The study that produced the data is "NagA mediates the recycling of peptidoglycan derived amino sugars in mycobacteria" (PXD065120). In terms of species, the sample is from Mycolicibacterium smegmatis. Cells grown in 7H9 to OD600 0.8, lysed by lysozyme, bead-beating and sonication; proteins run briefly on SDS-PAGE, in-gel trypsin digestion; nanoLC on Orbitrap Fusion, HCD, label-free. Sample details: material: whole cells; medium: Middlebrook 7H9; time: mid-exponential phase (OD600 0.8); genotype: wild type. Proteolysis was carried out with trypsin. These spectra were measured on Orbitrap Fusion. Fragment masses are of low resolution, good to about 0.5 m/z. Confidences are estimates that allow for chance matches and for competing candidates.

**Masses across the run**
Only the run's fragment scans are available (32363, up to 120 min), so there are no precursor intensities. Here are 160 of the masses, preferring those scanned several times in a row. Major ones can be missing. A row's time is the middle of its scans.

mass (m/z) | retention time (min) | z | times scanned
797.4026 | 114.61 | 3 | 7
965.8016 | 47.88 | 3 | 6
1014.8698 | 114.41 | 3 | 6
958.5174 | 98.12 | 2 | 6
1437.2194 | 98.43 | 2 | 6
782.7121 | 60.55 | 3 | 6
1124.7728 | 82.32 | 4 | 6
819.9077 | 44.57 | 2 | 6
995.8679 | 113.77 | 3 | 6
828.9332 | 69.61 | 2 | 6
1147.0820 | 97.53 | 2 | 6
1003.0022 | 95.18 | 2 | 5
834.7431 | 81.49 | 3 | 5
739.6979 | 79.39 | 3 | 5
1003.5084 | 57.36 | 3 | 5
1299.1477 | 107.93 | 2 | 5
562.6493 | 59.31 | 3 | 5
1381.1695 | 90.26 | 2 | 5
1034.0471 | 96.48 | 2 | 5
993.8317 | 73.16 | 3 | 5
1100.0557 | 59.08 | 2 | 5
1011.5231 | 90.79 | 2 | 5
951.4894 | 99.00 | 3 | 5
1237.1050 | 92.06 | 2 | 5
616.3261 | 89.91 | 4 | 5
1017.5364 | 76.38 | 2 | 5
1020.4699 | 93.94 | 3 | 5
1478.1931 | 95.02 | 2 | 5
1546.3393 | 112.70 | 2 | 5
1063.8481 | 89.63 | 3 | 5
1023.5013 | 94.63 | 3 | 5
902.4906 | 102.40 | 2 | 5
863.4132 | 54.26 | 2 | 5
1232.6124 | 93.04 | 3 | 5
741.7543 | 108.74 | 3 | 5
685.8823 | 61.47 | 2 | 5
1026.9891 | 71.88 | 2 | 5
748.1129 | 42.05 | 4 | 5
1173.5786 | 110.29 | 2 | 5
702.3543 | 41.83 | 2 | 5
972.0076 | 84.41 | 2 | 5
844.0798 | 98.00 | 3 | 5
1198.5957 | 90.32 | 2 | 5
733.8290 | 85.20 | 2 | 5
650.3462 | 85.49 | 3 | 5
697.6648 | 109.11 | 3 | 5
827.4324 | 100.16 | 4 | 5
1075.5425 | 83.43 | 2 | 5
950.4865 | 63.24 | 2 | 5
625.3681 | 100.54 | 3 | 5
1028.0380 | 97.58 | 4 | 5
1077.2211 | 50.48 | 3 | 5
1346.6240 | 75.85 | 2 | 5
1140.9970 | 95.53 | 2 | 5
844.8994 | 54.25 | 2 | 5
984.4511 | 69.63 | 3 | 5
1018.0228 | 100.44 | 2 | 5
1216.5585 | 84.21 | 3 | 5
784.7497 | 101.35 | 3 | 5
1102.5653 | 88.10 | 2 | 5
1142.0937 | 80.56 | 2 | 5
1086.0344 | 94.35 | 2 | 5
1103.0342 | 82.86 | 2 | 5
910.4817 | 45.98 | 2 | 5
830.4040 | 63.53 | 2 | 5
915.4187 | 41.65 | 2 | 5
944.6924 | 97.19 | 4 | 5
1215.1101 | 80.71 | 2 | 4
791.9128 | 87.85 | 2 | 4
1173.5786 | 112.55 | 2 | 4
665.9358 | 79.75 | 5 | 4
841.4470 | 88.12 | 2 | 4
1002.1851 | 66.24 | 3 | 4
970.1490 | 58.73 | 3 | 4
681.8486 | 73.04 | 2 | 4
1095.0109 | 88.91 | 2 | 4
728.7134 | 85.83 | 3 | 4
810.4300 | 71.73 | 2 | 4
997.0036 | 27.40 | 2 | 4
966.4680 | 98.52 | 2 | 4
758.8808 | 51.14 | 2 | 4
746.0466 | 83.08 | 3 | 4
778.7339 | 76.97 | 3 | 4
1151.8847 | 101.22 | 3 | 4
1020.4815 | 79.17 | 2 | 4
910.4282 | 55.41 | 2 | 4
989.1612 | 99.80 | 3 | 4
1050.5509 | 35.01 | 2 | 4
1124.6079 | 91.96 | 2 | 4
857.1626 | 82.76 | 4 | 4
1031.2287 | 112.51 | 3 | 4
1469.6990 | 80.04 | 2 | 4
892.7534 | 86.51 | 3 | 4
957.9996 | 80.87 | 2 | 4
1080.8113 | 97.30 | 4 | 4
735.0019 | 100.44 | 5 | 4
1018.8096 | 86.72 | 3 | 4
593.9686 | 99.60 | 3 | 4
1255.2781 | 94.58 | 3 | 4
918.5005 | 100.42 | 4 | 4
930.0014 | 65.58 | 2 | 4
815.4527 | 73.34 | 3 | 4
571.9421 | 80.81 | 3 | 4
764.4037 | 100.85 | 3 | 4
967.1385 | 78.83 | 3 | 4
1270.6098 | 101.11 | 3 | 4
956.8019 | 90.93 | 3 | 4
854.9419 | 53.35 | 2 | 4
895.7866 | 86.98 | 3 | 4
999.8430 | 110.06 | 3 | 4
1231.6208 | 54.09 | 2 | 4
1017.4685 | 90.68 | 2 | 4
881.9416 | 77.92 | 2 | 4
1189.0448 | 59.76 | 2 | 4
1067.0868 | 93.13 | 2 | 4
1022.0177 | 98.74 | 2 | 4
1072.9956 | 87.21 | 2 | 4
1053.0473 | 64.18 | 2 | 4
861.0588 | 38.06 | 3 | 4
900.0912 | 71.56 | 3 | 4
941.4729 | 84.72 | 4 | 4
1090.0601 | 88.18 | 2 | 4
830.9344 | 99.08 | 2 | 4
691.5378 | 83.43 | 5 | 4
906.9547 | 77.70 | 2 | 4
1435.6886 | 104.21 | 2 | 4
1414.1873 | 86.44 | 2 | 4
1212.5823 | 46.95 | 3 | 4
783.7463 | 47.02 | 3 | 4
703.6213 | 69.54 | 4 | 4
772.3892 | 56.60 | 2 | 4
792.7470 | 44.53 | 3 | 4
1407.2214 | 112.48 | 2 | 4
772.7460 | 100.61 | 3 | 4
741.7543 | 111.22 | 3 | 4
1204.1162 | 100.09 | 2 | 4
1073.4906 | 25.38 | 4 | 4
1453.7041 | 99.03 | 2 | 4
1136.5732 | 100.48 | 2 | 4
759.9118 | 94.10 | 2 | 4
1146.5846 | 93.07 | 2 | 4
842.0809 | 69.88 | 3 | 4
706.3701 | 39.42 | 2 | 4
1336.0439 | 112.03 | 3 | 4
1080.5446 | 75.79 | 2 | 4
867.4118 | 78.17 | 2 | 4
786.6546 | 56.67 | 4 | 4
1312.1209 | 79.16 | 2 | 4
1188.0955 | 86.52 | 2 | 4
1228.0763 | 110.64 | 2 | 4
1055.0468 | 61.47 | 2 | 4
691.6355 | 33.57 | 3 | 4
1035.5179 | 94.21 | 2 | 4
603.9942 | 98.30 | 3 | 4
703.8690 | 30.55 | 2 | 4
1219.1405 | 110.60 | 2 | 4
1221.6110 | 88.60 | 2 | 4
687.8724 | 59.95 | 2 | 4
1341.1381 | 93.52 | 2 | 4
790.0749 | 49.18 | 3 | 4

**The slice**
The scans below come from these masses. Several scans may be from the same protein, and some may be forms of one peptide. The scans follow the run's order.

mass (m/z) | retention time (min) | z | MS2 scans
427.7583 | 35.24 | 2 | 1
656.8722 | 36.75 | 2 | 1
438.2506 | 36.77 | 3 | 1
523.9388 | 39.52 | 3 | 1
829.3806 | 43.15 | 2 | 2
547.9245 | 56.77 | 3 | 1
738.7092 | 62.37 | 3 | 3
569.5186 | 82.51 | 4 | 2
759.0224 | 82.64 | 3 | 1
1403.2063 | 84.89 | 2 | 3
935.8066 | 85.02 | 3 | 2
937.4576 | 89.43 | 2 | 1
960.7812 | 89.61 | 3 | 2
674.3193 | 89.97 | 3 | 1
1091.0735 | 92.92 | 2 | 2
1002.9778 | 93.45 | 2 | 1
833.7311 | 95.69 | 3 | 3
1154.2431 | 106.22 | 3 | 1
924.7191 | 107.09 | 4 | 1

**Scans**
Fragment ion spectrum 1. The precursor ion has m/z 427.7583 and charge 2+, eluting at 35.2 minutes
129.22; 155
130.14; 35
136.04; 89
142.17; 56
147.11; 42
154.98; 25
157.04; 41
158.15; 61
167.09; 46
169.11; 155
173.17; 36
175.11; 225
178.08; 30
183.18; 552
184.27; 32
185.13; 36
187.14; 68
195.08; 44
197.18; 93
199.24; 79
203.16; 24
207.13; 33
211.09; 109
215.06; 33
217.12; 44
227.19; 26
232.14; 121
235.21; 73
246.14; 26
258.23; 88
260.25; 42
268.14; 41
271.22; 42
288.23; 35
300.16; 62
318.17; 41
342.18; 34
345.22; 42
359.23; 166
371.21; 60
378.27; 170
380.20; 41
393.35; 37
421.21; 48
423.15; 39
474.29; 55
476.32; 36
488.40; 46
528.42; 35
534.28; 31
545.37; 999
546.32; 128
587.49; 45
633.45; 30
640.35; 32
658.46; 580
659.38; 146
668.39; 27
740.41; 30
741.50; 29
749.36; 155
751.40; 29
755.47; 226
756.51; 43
Identified fragments:
- 175.11: y1
- 288.23: y2
- 359.23: y3
- 488.40: y4
- 545.37: y5
- 658.46: y6
- 755.47: y7
- 378.27: y7^2+
- 197.18: b2
- 158.15: y1-17
- 271.22: y2-17
- 169.11: a2
- 546.32: y5 isotope
- 659.38: y6 isotope
- 756.51: y7 isotope
Candidate: VPIGEALR [near certain]
Protein: Peptidase S9, prolyl oligopeptidase (MSMEG_4633, A0R158)

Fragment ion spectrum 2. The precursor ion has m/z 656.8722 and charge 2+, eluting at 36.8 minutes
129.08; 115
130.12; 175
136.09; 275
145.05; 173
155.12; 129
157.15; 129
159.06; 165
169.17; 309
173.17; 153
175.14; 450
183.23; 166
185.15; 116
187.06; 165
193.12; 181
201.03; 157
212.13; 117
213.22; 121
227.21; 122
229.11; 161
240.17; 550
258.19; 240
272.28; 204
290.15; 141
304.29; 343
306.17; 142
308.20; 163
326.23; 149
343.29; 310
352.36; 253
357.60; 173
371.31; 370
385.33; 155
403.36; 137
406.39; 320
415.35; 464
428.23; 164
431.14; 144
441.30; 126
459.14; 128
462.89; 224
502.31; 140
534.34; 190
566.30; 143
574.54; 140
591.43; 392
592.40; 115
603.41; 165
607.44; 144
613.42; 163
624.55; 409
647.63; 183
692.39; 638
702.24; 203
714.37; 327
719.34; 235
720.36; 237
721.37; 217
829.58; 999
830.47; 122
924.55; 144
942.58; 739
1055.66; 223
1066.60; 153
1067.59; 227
Identified fragments:
- 175.14: y1
- 534.34: y4
- 591.43: y5
- 692.39: y6
- 829.58: y7
- 415.35: y7^2+
- 942.58: y8
- 1055.66: y9
- 607.44: y11^2+
- 187.06: b2
- 258.19: b3
- 157.15: y1-18
- 169.17: b2-18
- 240.17: b3-18
- 603.41: b6-18
- 343.29: a4
- 371.31: y3 or b4
- 924.55: b9-18 or y8-18
- 136.09: immonium Y
- 592.40: y5 isotope
- 830.47: y7 isotope
Candidate: VSAILHTGYPVR [near certain]
Protein: Peptidase S9, prolyl oligopeptidase (MSMEG_4633, A0R158)

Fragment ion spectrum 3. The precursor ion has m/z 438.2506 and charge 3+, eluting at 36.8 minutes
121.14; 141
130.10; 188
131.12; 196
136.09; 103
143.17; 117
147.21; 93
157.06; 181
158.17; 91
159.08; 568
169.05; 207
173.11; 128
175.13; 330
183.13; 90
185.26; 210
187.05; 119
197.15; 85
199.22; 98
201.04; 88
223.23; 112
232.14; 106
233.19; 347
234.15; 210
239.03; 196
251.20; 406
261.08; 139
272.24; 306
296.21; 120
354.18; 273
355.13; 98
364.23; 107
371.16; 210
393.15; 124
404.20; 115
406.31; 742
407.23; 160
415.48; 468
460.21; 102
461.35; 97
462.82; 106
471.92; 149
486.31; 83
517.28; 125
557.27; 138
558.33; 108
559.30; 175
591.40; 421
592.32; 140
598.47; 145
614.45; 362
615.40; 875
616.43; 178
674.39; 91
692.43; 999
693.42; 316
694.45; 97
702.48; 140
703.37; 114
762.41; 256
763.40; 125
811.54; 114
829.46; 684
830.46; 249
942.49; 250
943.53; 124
Same neutral mass as scan 2, at another charge and at about the same time. The peaks in common include that scan's b2, y1, y5, y6, y7 and y7^2+.
Identified fragments:
- 175.13: y1
- 591.40: y5
- 296.21: y5^2+
- 692.43: y6
- 829.46: y7
- 415.48: y7^2+
- 187.05: b2
- 517.28: y4-17
- 159.08: a2
- 354.18: y3-17 or b4-17
- 371.16: y3 or b4
- 462.82: b9-18^2+ or y8-18^2+
- 471.92: y8^2+ or b9^2+
- 942.49: y8 or b9
- 136.09: immonium Y
- 592.32: y5 isotope
- 693.42: y6 isotope
- 830.46: y7 isotope
Candidate: VSAILHTGYPVR [near certain]
Protein: Peptidase S9, prolyl oligopeptidase (MSMEG_4633, A0R158)

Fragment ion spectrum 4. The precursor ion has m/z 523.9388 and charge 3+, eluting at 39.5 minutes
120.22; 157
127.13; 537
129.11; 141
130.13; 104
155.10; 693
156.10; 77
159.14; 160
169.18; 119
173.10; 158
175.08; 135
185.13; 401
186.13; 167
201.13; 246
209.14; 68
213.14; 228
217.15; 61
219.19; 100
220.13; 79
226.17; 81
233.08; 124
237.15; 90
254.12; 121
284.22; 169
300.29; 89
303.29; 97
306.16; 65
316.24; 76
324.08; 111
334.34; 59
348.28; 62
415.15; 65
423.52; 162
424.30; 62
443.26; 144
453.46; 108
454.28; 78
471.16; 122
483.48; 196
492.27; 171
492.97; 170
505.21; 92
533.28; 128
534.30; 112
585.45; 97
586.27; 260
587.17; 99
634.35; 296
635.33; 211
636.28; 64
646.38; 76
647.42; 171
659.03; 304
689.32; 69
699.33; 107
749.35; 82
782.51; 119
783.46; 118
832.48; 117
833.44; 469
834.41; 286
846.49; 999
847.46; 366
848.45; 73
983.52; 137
Identified fragments:
- 175.08: y1
- 533.28: y5
- 634.35: y6
- 749.35: y7
- 846.49: y8
- 983.52: y9
- 492.27: y9^2+
- 585.45: y11^2+
- 659.03: y12^2+
- 505.21: y14^3+
- 155.10: b2
- 254.12: b3
- 689.32: b14-18^2+
- 127.13: a2
- 226.17: a3
- 120.22: immonium F
- 847.46: y8 isotope
Candidate: GPVFSVHPDTGTVTR [near certain]
Protein: Peptidase S9, prolyl oligopeptidase (MSMEG_4633, A0R158)

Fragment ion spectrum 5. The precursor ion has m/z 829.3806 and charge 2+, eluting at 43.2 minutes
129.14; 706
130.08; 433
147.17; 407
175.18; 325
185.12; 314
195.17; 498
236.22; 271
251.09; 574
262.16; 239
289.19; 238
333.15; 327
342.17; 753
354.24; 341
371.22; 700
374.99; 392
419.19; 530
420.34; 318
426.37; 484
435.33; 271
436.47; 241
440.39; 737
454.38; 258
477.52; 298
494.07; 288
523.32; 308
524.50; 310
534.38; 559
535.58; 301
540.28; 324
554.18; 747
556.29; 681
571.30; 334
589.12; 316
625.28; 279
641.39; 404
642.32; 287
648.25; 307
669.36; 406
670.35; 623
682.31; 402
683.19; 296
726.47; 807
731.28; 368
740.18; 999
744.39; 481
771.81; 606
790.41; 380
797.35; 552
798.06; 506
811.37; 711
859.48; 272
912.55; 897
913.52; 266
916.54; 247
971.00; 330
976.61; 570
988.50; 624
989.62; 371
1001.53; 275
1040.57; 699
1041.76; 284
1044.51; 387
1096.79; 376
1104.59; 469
Identified fragments:
- 175.18: y1
- 371.22: y3
- 556.29: y5
- 790.41: y7
- 976.61: y8
- 1104.59: y9
- 771.81: y13^2+
- 554.18: b5
- 682.31: b6
- 342.17: b3-18
- 185.12: a2
Candidate: DPFGHQWSM(ox)GQPVR [near certain]
Protein: Glyoxalase/bleomycin resistance protein/dioxygenase (MSMEI_5530, I7FL00)

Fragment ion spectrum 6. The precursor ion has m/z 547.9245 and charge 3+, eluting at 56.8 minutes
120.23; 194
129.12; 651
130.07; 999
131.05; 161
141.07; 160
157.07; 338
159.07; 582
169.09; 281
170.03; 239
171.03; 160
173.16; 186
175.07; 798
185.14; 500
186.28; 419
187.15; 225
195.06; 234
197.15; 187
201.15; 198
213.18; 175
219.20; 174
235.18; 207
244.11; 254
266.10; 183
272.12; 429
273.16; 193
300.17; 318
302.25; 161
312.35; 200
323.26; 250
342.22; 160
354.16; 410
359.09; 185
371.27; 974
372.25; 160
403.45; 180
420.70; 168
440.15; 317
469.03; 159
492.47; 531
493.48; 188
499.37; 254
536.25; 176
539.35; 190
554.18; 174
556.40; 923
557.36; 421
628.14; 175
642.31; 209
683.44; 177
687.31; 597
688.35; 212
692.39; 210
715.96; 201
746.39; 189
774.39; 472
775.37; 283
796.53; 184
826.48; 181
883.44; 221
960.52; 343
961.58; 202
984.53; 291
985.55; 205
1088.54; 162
Compared with scan 5, this peptide measures about 15.99 Da lighter. Recurring here: that scan's b5, y1, y3 and y5. Shifted by that mass: that scan's y7 to 774.39, y8 to 960.52, y9 to 1088.54.
Identified fragments:
- 175.07: y1
- 371.27: y3
- 499.37: y4
- 556.40: y5
- 687.31: y6
- 774.39: y7
- 960.52: y8
- 1088.54: y9
- 213.18: b2
- 554.18: b5
- 157.07: y1-18
- 539.35: y5-17
- 195.06: b2-18
- 185.14: a2
- 120.23: immonium F
- 159.07: immonium W
- 372.25: y3 isotope
- 557.36: y5 isotope
- 688.35: y6 isotope
- 775.37: y7 isotope
- 961.58: y8 isotope
Candidate: DPFGHQWSMGQPVR [near certain]
Protein: Glyoxalase/bleomycin resistance protein/dioxygenase (MSMEI_5530, I7FL00)

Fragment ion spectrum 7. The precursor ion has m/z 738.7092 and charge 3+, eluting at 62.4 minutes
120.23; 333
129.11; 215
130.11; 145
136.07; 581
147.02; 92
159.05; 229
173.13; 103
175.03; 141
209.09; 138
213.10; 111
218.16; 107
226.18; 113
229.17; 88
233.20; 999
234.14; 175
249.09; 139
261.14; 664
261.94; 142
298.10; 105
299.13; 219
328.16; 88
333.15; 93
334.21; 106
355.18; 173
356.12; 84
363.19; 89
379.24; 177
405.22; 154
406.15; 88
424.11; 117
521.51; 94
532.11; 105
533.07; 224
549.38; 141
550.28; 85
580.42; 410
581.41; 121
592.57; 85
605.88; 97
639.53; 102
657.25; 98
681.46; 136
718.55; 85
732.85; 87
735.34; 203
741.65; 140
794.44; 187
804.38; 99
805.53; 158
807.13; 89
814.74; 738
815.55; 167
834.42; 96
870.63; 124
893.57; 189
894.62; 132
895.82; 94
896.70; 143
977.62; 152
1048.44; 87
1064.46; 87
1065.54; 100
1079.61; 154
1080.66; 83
Identified fragments:
- 147.02: y1
- 218.16: y2
- 355.18: y3
- 580.42: y5
- 681.46: y6
- 794.44: y7
- 893.57: y8
- 1079.61: y9
- 814.74: y14^2+
- 977.62: y16^2+
- 261.14: b2
- 129.11: y1-18
- 233.20: a2
- 732.85: precursor-18^3+
- 120.23: immonium F
- 136.07: immonium Y
- 159.05: immonium W
- 581.41: y5 isotope
- 894.62: y8 isotope
- 1080.66: y9 isotope
Candidate: FLYYPAENHWVLTPQHAK [near certain]
Protein: Peptidase S9, prolyl oligopeptidase (MSMEG_4633, A0R158)

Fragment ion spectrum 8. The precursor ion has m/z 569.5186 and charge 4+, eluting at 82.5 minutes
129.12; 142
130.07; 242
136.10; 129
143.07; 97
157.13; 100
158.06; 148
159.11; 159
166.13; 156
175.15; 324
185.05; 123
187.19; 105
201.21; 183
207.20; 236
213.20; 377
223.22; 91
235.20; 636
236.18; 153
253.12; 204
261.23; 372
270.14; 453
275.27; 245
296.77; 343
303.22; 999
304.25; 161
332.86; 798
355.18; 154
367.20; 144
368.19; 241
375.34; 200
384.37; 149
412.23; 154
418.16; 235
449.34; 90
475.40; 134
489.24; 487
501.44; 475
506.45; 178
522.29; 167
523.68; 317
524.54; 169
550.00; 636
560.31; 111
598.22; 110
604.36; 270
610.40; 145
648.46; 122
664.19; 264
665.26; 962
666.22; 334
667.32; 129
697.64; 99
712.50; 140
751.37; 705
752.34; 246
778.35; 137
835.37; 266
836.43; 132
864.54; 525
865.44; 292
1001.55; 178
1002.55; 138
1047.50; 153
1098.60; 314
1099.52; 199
Identified fragments:
- 175.15: y1
- 303.22: y3
- 418.16: y4
- 489.24: y5
- 604.36: y6
- 751.37: y7
- 864.54: y8
- 1001.55: y9
- 501.44: y9^2+
- 1098.60: y10
- 550.00: y10^2+
- 712.50: y13^2+
- 157.13: y1-18
- 412.23: b3-18
- 665.26: b5-17
- 778.35: b6-17
- 835.37: b7-17
- 475.40: b8^2+ or y13^3+
- 664.19: y12^2+ or b5-18
- 159.11: immonium W
- 666.22: b5-17 isotope
- 752.34: y7 isotope
- 865.44: y8 isotope
- 1002.55: y9 isotope
- 1099.52: y10 isotope
Candidate: QWDHDLGPDLPHLFDADGAR [near certain]
Protein: Peptidase S9, prolyl oligopeptidase (MSMEG_4633, A0R158)

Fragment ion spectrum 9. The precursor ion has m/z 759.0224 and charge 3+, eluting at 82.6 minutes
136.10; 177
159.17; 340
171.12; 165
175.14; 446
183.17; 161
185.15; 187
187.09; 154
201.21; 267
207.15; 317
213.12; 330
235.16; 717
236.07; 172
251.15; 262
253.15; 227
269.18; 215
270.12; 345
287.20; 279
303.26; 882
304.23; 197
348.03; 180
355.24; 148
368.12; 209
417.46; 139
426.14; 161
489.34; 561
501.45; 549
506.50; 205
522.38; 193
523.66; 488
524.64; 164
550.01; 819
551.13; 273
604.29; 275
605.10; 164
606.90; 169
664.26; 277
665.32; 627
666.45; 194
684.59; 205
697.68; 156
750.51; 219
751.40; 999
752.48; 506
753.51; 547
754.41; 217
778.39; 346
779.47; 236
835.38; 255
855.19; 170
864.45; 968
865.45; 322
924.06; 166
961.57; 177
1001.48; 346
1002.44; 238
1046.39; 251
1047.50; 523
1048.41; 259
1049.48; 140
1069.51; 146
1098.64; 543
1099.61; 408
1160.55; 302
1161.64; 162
The same neutral mass as scan 8, in a different charge state and at about the same time. Recurring here: that scan's y5, y6, y7, y8, y9, y9^2+, y10 and y10^2+.
Identified fragments:
- 175.14: y1
- 303.26: y3
- 489.34: y5
- 604.29: y6
- 751.40: y7
- 864.45: y8
- 1001.48: y9
- 501.45: y9^2+
- 1098.64: y10
- 550.01: y10^2+
- 855.19: y16^2+
- 665.32: b5-17
- 778.39: b6-17
- 835.38: b7-17
- 1046.39: b9-18
- 1047.50: b9-17
- 287.20: a2
- 664.26: b5-18 or y12^2+
- 159.17: immonium W
- 666.45: b5-17 isotope
- 752.48: y7 isotope
- 865.45: y8 isotope
- 1002.44: y9 isotope
- 1048.41: b9-17 isotope
- 1099.61: y10 isotope
Candidate: QWDHDLGPDLPHLFDADGAR [near certain]
Protein: Peptidase S9, prolyl oligopeptidase (MSMEG_4633, A0R158)

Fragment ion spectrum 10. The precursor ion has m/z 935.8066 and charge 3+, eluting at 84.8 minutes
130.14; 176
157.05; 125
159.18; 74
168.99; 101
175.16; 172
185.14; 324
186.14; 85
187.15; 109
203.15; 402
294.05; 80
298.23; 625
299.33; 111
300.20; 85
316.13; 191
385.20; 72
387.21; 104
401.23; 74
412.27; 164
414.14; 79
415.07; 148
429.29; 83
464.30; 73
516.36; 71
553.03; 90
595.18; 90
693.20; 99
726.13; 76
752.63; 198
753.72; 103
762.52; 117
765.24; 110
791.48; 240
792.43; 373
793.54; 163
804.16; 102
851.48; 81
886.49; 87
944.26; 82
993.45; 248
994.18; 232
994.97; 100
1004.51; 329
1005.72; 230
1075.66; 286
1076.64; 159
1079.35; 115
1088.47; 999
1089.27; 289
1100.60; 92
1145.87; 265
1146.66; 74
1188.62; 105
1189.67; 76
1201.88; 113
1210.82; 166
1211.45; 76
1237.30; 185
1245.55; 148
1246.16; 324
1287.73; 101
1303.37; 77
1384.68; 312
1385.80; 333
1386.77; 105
Identified fragments:
- 175.16: y1
- 792.43: y8
- 1004.51: y10
- 1075.66: y11
- 1188.62: y12
- 1287.73: y13
- 1384.68: y14
- 693.20: y14^2+
- 1088.47: y21^2+
- 1145.87: y22^2+
- 1245.55: y24^2+
- 203.15: b2
- 316.13: b3
- 387.21: b4
- 516.36: b5
- 464.30: b9^2+
- 157.05: y1-18
- 752.63: y15-18^2+
- 185.14: b2-18
- 298.23: b3-18
- 793.54: y8 isotope
- 1076.64: y11 isotope
- 1189.67: y12 isotope
- 1385.80: y14 isotope
Candidate: TTIAEDPQADLEHPVIAPDGGALAFTR [very likely]
Protein: Peptidase S9, prolyl oligopeptidase (MSMEG_4633, A0R158)

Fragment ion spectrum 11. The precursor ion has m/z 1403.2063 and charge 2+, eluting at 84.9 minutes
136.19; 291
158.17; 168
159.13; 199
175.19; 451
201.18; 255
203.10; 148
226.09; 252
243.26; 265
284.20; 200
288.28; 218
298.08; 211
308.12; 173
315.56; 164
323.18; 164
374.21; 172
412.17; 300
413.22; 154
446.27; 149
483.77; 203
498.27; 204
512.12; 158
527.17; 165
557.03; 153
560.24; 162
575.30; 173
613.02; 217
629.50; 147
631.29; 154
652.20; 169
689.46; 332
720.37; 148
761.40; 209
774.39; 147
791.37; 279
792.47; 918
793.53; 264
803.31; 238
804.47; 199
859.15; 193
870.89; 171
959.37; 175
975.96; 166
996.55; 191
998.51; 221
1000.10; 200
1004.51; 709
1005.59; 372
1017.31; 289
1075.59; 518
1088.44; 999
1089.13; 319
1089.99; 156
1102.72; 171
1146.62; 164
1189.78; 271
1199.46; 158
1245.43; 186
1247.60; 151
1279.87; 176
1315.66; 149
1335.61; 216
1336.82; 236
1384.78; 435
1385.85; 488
Same neutral mass as scan 10, in a different charge state and at about the same time. Recurring here: scan 10's b2, y1, y8, y10, y11, y14 and y21^2+.
Identified fragments:
- 175.19: y1
- 792.47: y8
- 1004.51: y10
- 1075.59: y11
- 1384.78: y14
- 761.40: y15^2+
- 1088.44: y21^2+
- 203.10: b2
- 631.29: b6
- 158.17: y1-17
- 498.27: b5-18
- 288.28: a3
- 793.53: y8 isotope
- 1005.59: y10 isotope
Candidate: TTIAEDPQADLEHPVIAPDGGALAFTR [very likely]
Protein: Peptidase S9, prolyl oligopeptidase (MSMEG_4633, A0R158)

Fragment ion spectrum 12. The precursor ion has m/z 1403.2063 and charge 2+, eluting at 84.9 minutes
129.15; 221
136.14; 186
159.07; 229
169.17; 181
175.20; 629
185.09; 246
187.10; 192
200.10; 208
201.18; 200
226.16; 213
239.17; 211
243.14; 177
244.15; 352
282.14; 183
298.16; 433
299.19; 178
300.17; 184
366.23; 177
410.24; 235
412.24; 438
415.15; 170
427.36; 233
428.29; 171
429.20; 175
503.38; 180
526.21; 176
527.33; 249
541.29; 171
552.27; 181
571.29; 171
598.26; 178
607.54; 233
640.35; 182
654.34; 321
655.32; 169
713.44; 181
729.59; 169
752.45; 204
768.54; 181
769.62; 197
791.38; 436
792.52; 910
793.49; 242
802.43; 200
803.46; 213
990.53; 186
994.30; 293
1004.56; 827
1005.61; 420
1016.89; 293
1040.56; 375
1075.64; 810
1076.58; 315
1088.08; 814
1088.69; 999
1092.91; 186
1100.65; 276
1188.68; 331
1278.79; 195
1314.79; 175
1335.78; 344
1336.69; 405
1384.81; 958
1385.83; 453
The same precursor as scan 11 and at about the same time. Shared peaks include that scan's y8, y10, y11, y14 and y21^2+.
Identified fragments:
- 607.54: y5
- 792.52: y8
- 1004.56: y10
- 1075.64: y11
- 1188.68: y12
- 1384.81: y14
- 1088.08: y21^2+
- 185.09: b2-18
- 298.16: b3-18
- 175.20: y1 or a2
- 793.49: y8 isotope
- 1005.61: y10 isotope
- 1076.58: y11 isotope
- 1385.83: y14 isotope
Candidate: TTIAEDPQADLEHPVIAPDGGALAFTR [very likely]
Protein: Peptidase S9, prolyl oligopeptidase (MSMEG_4633, A0R158)

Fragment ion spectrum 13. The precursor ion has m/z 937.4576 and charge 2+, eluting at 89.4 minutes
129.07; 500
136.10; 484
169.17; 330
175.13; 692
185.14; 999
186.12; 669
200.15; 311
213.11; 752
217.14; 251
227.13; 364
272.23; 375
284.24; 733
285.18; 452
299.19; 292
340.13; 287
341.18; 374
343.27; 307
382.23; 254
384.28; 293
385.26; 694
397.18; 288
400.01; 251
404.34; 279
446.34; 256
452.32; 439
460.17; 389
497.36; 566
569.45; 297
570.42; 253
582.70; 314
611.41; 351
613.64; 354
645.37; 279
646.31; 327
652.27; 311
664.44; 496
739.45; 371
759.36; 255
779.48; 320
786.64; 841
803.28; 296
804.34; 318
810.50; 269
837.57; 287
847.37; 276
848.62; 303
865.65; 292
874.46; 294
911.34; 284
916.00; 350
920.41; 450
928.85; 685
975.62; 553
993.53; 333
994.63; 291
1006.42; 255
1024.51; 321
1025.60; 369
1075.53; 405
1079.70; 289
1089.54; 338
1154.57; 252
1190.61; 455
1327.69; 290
Identified fragments:
- 175.13: y1
- 272.23: y2
- 385.26: y3
- 847.37: y7
- 1075.53: y9
- 1190.61: y10
- 1327.69: y11
- 664.44: y11^2+
- 786.64: y13^2+
- 759.36: y6-17
- 382.23: b4-18
- 928.85: precursor-18^2+
- 136.10: immonium Y
Candidate: NSTPFHDLDAYLDLPR [near certain]
Protein: Peptidase S9, prolyl oligopeptidase (MSMEG_4633, A0R158)

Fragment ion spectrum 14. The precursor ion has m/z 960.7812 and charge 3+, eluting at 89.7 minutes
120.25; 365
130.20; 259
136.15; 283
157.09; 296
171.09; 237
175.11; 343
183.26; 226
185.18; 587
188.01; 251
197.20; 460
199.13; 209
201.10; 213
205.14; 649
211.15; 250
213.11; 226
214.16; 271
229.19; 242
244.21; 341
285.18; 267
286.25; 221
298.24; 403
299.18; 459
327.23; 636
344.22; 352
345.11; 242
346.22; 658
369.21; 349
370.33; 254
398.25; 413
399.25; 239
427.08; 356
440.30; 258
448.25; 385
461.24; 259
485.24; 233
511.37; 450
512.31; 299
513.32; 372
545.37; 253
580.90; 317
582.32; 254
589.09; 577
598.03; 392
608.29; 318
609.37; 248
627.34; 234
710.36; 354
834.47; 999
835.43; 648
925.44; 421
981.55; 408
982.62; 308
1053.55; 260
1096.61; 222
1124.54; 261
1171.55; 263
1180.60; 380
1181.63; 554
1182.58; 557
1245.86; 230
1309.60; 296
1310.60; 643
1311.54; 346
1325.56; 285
Identified fragments:
- 175.11: y1
- 346.22: y3
- 461.24: y4
- 608.29: y5
- 369.21: y6^2+
- 834.47: y7
- 981.55: y8
- 1096.61: y9
- 1325.56: y11
- 1310.60: y24^2+
- 398.25: b3
- 327.23: b6^2+
- 157.09: y1-18
- 214.16: y2-18
- 120.25: immonium F
- 835.43: y7 isotope
- 982.62: y8 isotope
Candidate: IM(ox)HAALSINGSTVMLNDDFPEFDNGR [near certain]
Protein: Glyoxalase/bleomycin resistance protein/dioxygenase (MSMEI_5530, I7FL00)

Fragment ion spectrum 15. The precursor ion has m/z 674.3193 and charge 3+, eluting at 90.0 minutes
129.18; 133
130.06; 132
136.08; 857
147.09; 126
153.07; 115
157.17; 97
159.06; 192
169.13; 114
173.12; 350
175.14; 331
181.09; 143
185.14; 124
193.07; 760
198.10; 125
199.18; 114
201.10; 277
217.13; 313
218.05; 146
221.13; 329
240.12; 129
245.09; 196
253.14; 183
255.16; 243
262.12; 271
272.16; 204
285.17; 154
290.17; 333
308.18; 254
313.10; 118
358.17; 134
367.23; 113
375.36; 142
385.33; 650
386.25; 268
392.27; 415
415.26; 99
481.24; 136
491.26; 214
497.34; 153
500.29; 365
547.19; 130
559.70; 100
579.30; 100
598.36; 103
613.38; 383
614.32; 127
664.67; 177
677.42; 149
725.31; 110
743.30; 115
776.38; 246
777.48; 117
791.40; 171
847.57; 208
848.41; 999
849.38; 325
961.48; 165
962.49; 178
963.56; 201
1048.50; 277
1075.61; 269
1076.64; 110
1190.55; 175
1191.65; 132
Against scan 13, this peptide measures about 147.04 Da heavier. Shared peaks include scan 13's y1, y2, y3, y7, y9, y10 and y11^2+.
Identified fragments:
- 175.14: y1
- 272.16: y2
- 385.33: y3
- 193.07: y3^2+
- 500.29: y4
- 613.38: y5
- 776.38: y6
- 847.57: y7
- 962.49: y8
- 1075.61: y9
- 1190.55: y10
- 664.67: y11^2+
- 262.12: b2
- 547.19: b5
- 157.17: y1-18
- 255.16: y2-17
- 367.23: y3-18
- 245.09: b2-17
- 136.08: immonium Y
- 614.32: y5 isotope
- 777.48: y6 isotope
- 1076.64: y9 isotope
- 1191.65: y10 isotope
Candidate: M(ox)NSTPFHDLDAYLDLPR [near certain]
Protein: Peptidase S9, prolyl oligopeptidase (MSMEG_4633, A0R158)

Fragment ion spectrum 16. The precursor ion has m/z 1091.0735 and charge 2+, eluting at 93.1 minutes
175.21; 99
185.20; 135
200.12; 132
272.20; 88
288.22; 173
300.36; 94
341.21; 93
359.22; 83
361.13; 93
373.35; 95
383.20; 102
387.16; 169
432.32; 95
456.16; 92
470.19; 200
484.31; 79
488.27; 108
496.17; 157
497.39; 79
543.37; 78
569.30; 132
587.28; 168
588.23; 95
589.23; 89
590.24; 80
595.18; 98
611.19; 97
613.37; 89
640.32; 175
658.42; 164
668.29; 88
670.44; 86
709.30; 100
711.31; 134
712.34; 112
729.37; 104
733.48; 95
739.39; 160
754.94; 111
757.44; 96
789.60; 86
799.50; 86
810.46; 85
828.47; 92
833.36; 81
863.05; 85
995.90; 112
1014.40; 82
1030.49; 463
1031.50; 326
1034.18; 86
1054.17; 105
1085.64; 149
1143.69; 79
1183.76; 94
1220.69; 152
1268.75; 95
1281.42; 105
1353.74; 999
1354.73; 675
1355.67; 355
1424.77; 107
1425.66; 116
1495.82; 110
Identified fragments:
- 175.21: y1
- 361.13: y3
- 1030.49: y10
- 1143.69: y11
- 1353.74: y13
- 1424.77: y14
- 1495.82: y15
- 288.22: b3
- 387.16: b4
- 488.27: b5
- 587.28: b6
- 757.44: b8
- 828.47: b9
- 272.20: y2-18
- 470.19: b5-18
- 569.30: b6-18
- 739.39: b8-18
- 810.46: b9-18
- 359.22: a4
- 658.42: a7
- 729.37: a8
- 1031.50: y10 isotope
- 1354.73: y13 isotope
- 1425.66: y14 isotope
Candidate: TADVTVVAAPLLPSAADVEADR [near certain]
Protein: Peptidase S9, prolyl oligopeptidase (MSMEG_4633, A0R158)

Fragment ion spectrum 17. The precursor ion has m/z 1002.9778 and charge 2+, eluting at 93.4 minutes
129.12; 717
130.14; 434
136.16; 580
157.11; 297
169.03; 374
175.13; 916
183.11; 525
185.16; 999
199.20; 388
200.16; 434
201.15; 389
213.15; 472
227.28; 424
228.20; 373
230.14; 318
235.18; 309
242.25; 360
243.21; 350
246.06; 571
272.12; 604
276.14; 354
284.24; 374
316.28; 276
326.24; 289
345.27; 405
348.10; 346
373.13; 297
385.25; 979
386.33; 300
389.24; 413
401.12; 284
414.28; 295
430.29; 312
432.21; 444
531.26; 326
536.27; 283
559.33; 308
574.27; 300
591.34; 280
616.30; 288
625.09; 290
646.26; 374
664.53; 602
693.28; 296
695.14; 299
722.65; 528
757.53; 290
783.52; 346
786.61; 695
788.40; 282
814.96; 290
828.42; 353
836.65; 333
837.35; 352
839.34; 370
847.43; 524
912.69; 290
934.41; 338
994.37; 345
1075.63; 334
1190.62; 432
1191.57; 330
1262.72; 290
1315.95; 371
Compared with scan 15, the neutral mass is about 16.00 Da lighter. Recurring here: scan 15's y1, y2, y3, y7, y9, y10 and y11^2+. Moved by the same mass: scan 15's b2 to 246.06, b5 to 531.26.
Identified fragments:
- 175.13: y1
- 272.12: y2
- 385.25: y3
- 847.43: y7
- 1075.63: y9
- 1190.62: y10
- 664.53: y11^2+
- 786.61: y13^2+
- 246.06: b2
- 531.26: b5
- 157.11: y1-18
- 136.16: immonium Y
- 386.33: y3 isotope
- 1191.57: y10 isotope
Candidate: MNSTPFHDLDAYLDLPR [near certain]
Protein: Peptidase S9, prolyl oligopeptidase (MSMEG_4633, A0R158)

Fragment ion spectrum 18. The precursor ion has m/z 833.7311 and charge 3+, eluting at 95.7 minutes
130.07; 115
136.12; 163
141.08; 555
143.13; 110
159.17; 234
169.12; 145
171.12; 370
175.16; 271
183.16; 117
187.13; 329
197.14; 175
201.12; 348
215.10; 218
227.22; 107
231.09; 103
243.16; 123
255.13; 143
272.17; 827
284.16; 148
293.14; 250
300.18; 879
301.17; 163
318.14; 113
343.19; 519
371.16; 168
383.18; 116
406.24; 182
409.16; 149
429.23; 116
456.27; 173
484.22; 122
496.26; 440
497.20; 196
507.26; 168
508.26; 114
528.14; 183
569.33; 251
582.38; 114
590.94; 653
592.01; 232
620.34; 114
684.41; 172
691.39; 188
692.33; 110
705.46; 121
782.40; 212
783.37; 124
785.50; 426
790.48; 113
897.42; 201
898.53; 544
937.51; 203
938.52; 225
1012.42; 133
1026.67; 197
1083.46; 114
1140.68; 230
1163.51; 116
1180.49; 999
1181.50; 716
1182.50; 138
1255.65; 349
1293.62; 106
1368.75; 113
Identified fragments:
- 175.16: y1
- 409.16: y3
- 496.26: y4
- 782.40: y7
- 897.42: y8
- 1012.42: y9
- 1083.46: y10
- 1180.49: y11
- 590.94: y11^2+
- 1293.62: y12
- 300.18: b2
- 705.46: b5
- 272.17: a2
- 1163.51: b21^2+ or y11-17
- 136.12: immonium Y
- 159.17: immonium W
- 497.20: y4 isotope
- 783.37: y7 isotope
- 1181.50: y11 isotope
Candidate: LWYELLTESALPADDNGDSPHR [near certain]
Protein: Peptidase S9, prolyl oligopeptidase (MSMEG_4633, A0R158)

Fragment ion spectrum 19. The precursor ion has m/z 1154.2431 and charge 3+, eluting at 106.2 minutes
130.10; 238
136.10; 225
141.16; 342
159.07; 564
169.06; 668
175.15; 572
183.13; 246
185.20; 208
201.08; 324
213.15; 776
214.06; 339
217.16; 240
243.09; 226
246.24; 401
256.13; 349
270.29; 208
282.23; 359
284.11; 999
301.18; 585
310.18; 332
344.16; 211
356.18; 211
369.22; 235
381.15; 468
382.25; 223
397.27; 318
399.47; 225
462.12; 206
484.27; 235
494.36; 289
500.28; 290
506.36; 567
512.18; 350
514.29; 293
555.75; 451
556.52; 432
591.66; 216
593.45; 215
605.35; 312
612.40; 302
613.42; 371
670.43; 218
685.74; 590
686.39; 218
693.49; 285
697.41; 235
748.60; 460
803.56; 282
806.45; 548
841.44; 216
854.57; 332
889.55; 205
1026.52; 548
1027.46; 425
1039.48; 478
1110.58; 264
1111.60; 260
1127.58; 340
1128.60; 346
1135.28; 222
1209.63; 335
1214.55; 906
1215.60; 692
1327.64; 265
Identified fragments:
- 175.15: y1
- 246.24: y2
- 506.36: y4
- 806.45: y7
- 1026.52: y9
- 1127.58: y10
- 1214.55: y11
- 1327.64: y12
- 748.60: y14^2+
- 854.57: y16^2+
- 301.18: b2
- 697.41: b5
- 670.43: b11^2+
- 1110.58: y10-17
- 284.11: b2-17
- 381.15: b3-17
- 136.10: immonium Y
- 159.07: immonium W
- 1027.46: y9 isotope
- 1215.60: y11 isotope
Candidate: WNPWLLTAHGYAVLMPDPALSTGYGQDFIAR [very likely]
Protein: Peptidase S9, prolyl oligopeptidase (MSMEG_4633, A0R158)

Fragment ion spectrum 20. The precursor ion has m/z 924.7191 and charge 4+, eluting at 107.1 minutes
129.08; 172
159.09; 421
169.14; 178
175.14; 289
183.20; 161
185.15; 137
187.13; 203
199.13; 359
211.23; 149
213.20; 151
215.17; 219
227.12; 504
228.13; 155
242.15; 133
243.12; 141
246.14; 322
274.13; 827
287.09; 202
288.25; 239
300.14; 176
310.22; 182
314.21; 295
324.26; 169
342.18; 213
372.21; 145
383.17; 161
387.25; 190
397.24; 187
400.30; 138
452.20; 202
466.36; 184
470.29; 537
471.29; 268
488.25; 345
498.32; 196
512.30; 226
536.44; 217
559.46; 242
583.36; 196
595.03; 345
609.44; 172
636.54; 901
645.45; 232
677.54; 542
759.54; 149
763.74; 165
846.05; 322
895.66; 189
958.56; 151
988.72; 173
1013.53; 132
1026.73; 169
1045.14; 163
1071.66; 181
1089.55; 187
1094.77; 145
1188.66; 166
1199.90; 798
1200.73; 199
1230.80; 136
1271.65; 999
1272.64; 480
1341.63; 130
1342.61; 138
Identified fragments:
- 175.14: y1
- 498.32: y3
- 1342.61: y10
- 846.05: y14^2+
- 895.66: y15^2+
- 988.72: y16^2+
- 1045.14: y17^2+
- 1094.77: y18^2+
- 1199.90: y20^2+
- 1341.63: y23^2+
- 274.13: b2
- 387.25: b3
- 488.25: b4
- 470.29: b4-18
- 583.36: b5-18
- 246.14: a2
- 159.09: immonium W
Candidate: SWLTLPESTDPAPLVLWVHGGPLGSWNTWHWR [near certain]
Protein: Peptidase S9, prolyl oligopeptidase (MSMEG_4633, A0R158)

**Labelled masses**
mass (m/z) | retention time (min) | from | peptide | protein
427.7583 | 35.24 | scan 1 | VPIGEALR | Peptidase S9, prolyl oligopeptidase (A0R158)
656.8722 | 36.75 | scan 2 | VSAILHTGYPVR | Peptidase S9, prolyl oligopeptidase (A0R158)
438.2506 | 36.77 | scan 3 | VSAILHTGYPVR | Peptidase S9, prolyl oligopeptidase (A0R158)
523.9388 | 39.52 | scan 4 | GPVFSVHPDTGTVTR | Peptidase S9, prolyl oligopeptidase (A0R158)
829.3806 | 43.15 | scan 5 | DPFGHQWSM(ox)GQPVR | Glyoxalase/bleomycin resistance protein/dioxygenase (I7FL00)
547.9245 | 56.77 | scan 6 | DPFGHQWSMGQPVR | Glyoxalase/bleomycin resistance protein/dioxygenase (I7FL00)
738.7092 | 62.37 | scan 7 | FLYYPAENHWVLTPQHAK | Peptidase S9, prolyl oligopeptidase (A0R158)
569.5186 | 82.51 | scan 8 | QWDHDLGPDLPHLFDADGAR | Peptidase S9, prolyl oligopeptidase (A0R158)
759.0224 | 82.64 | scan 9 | QWDHDLGPDLPHLFDADGAR | Peptidase S9, prolyl oligopeptidase (A0R158)
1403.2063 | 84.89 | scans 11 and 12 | TTIAEDPQADLEHPVIAPDGGALAFTR | Peptidase S9, prolyl oligopeptidase (A0R158)
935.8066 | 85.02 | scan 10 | TTIAEDPQADLEHPVIAPDGGALAFTR | Peptidase S9, prolyl oligopeptidase (A0R158)
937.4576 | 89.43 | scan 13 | NSTPFHDLDAYLDLPR | Peptidase S9, prolyl oligopeptidase (A0R158)
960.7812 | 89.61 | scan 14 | IM(ox)HAALSINGSTVMLNDDFPEFDNGR | Glyoxalase/bleomycin resistance protein/dioxygenase (I7FL00)
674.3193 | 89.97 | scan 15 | M(ox)NSTPFHDLDAYLDLPR | Peptidase S9, prolyl oligopeptidase (A0R158)
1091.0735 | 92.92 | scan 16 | TADVTVVAAPLLPSAADVEADR | Peptidase S9, prolyl oligopeptidase (A0R158)
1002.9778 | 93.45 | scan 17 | MNSTPFHDLDAYLDLPR | Peptidase S9, prolyl oligopeptidase (A0R158)
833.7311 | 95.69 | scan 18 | LWYELLTESALPADDNGDSPHR | Peptidase S9, prolyl oligopeptidase (A0R158)
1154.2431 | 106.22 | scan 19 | WNPWLLTAHGYAVLMPDPALSTGYGQDFIAR | Peptidase S9, prolyl oligopeptidase (A0R158)
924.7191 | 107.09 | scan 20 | SWLTLPESTDPAPLVLWVHGGPLGSWNTWHWR | Peptidase S9, prolyl oligopeptidase (A0R158)

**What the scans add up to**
- Scans 1, 2, 3, 4, 7, 8, 9, 10, 11, 12, 13, 15, 16, 17, 18, 19 and 20: 12 peptides of Peptidase S9, prolyl oligopeptidase (MSMEG_4633, A0R158). These scans cover residues 1-17, 126-147, 158-189, 241-267, 329-343, 414-476 and 590-637 of its 663 residues.
- Scans 5, 6 and 14: 2 peptides of Glyoxalase/bleomycin resistance protein/dioxygenase (MSMEI_5530, I7FL00). These scans cover residues 44-69 and 122-135 of its 151 residues.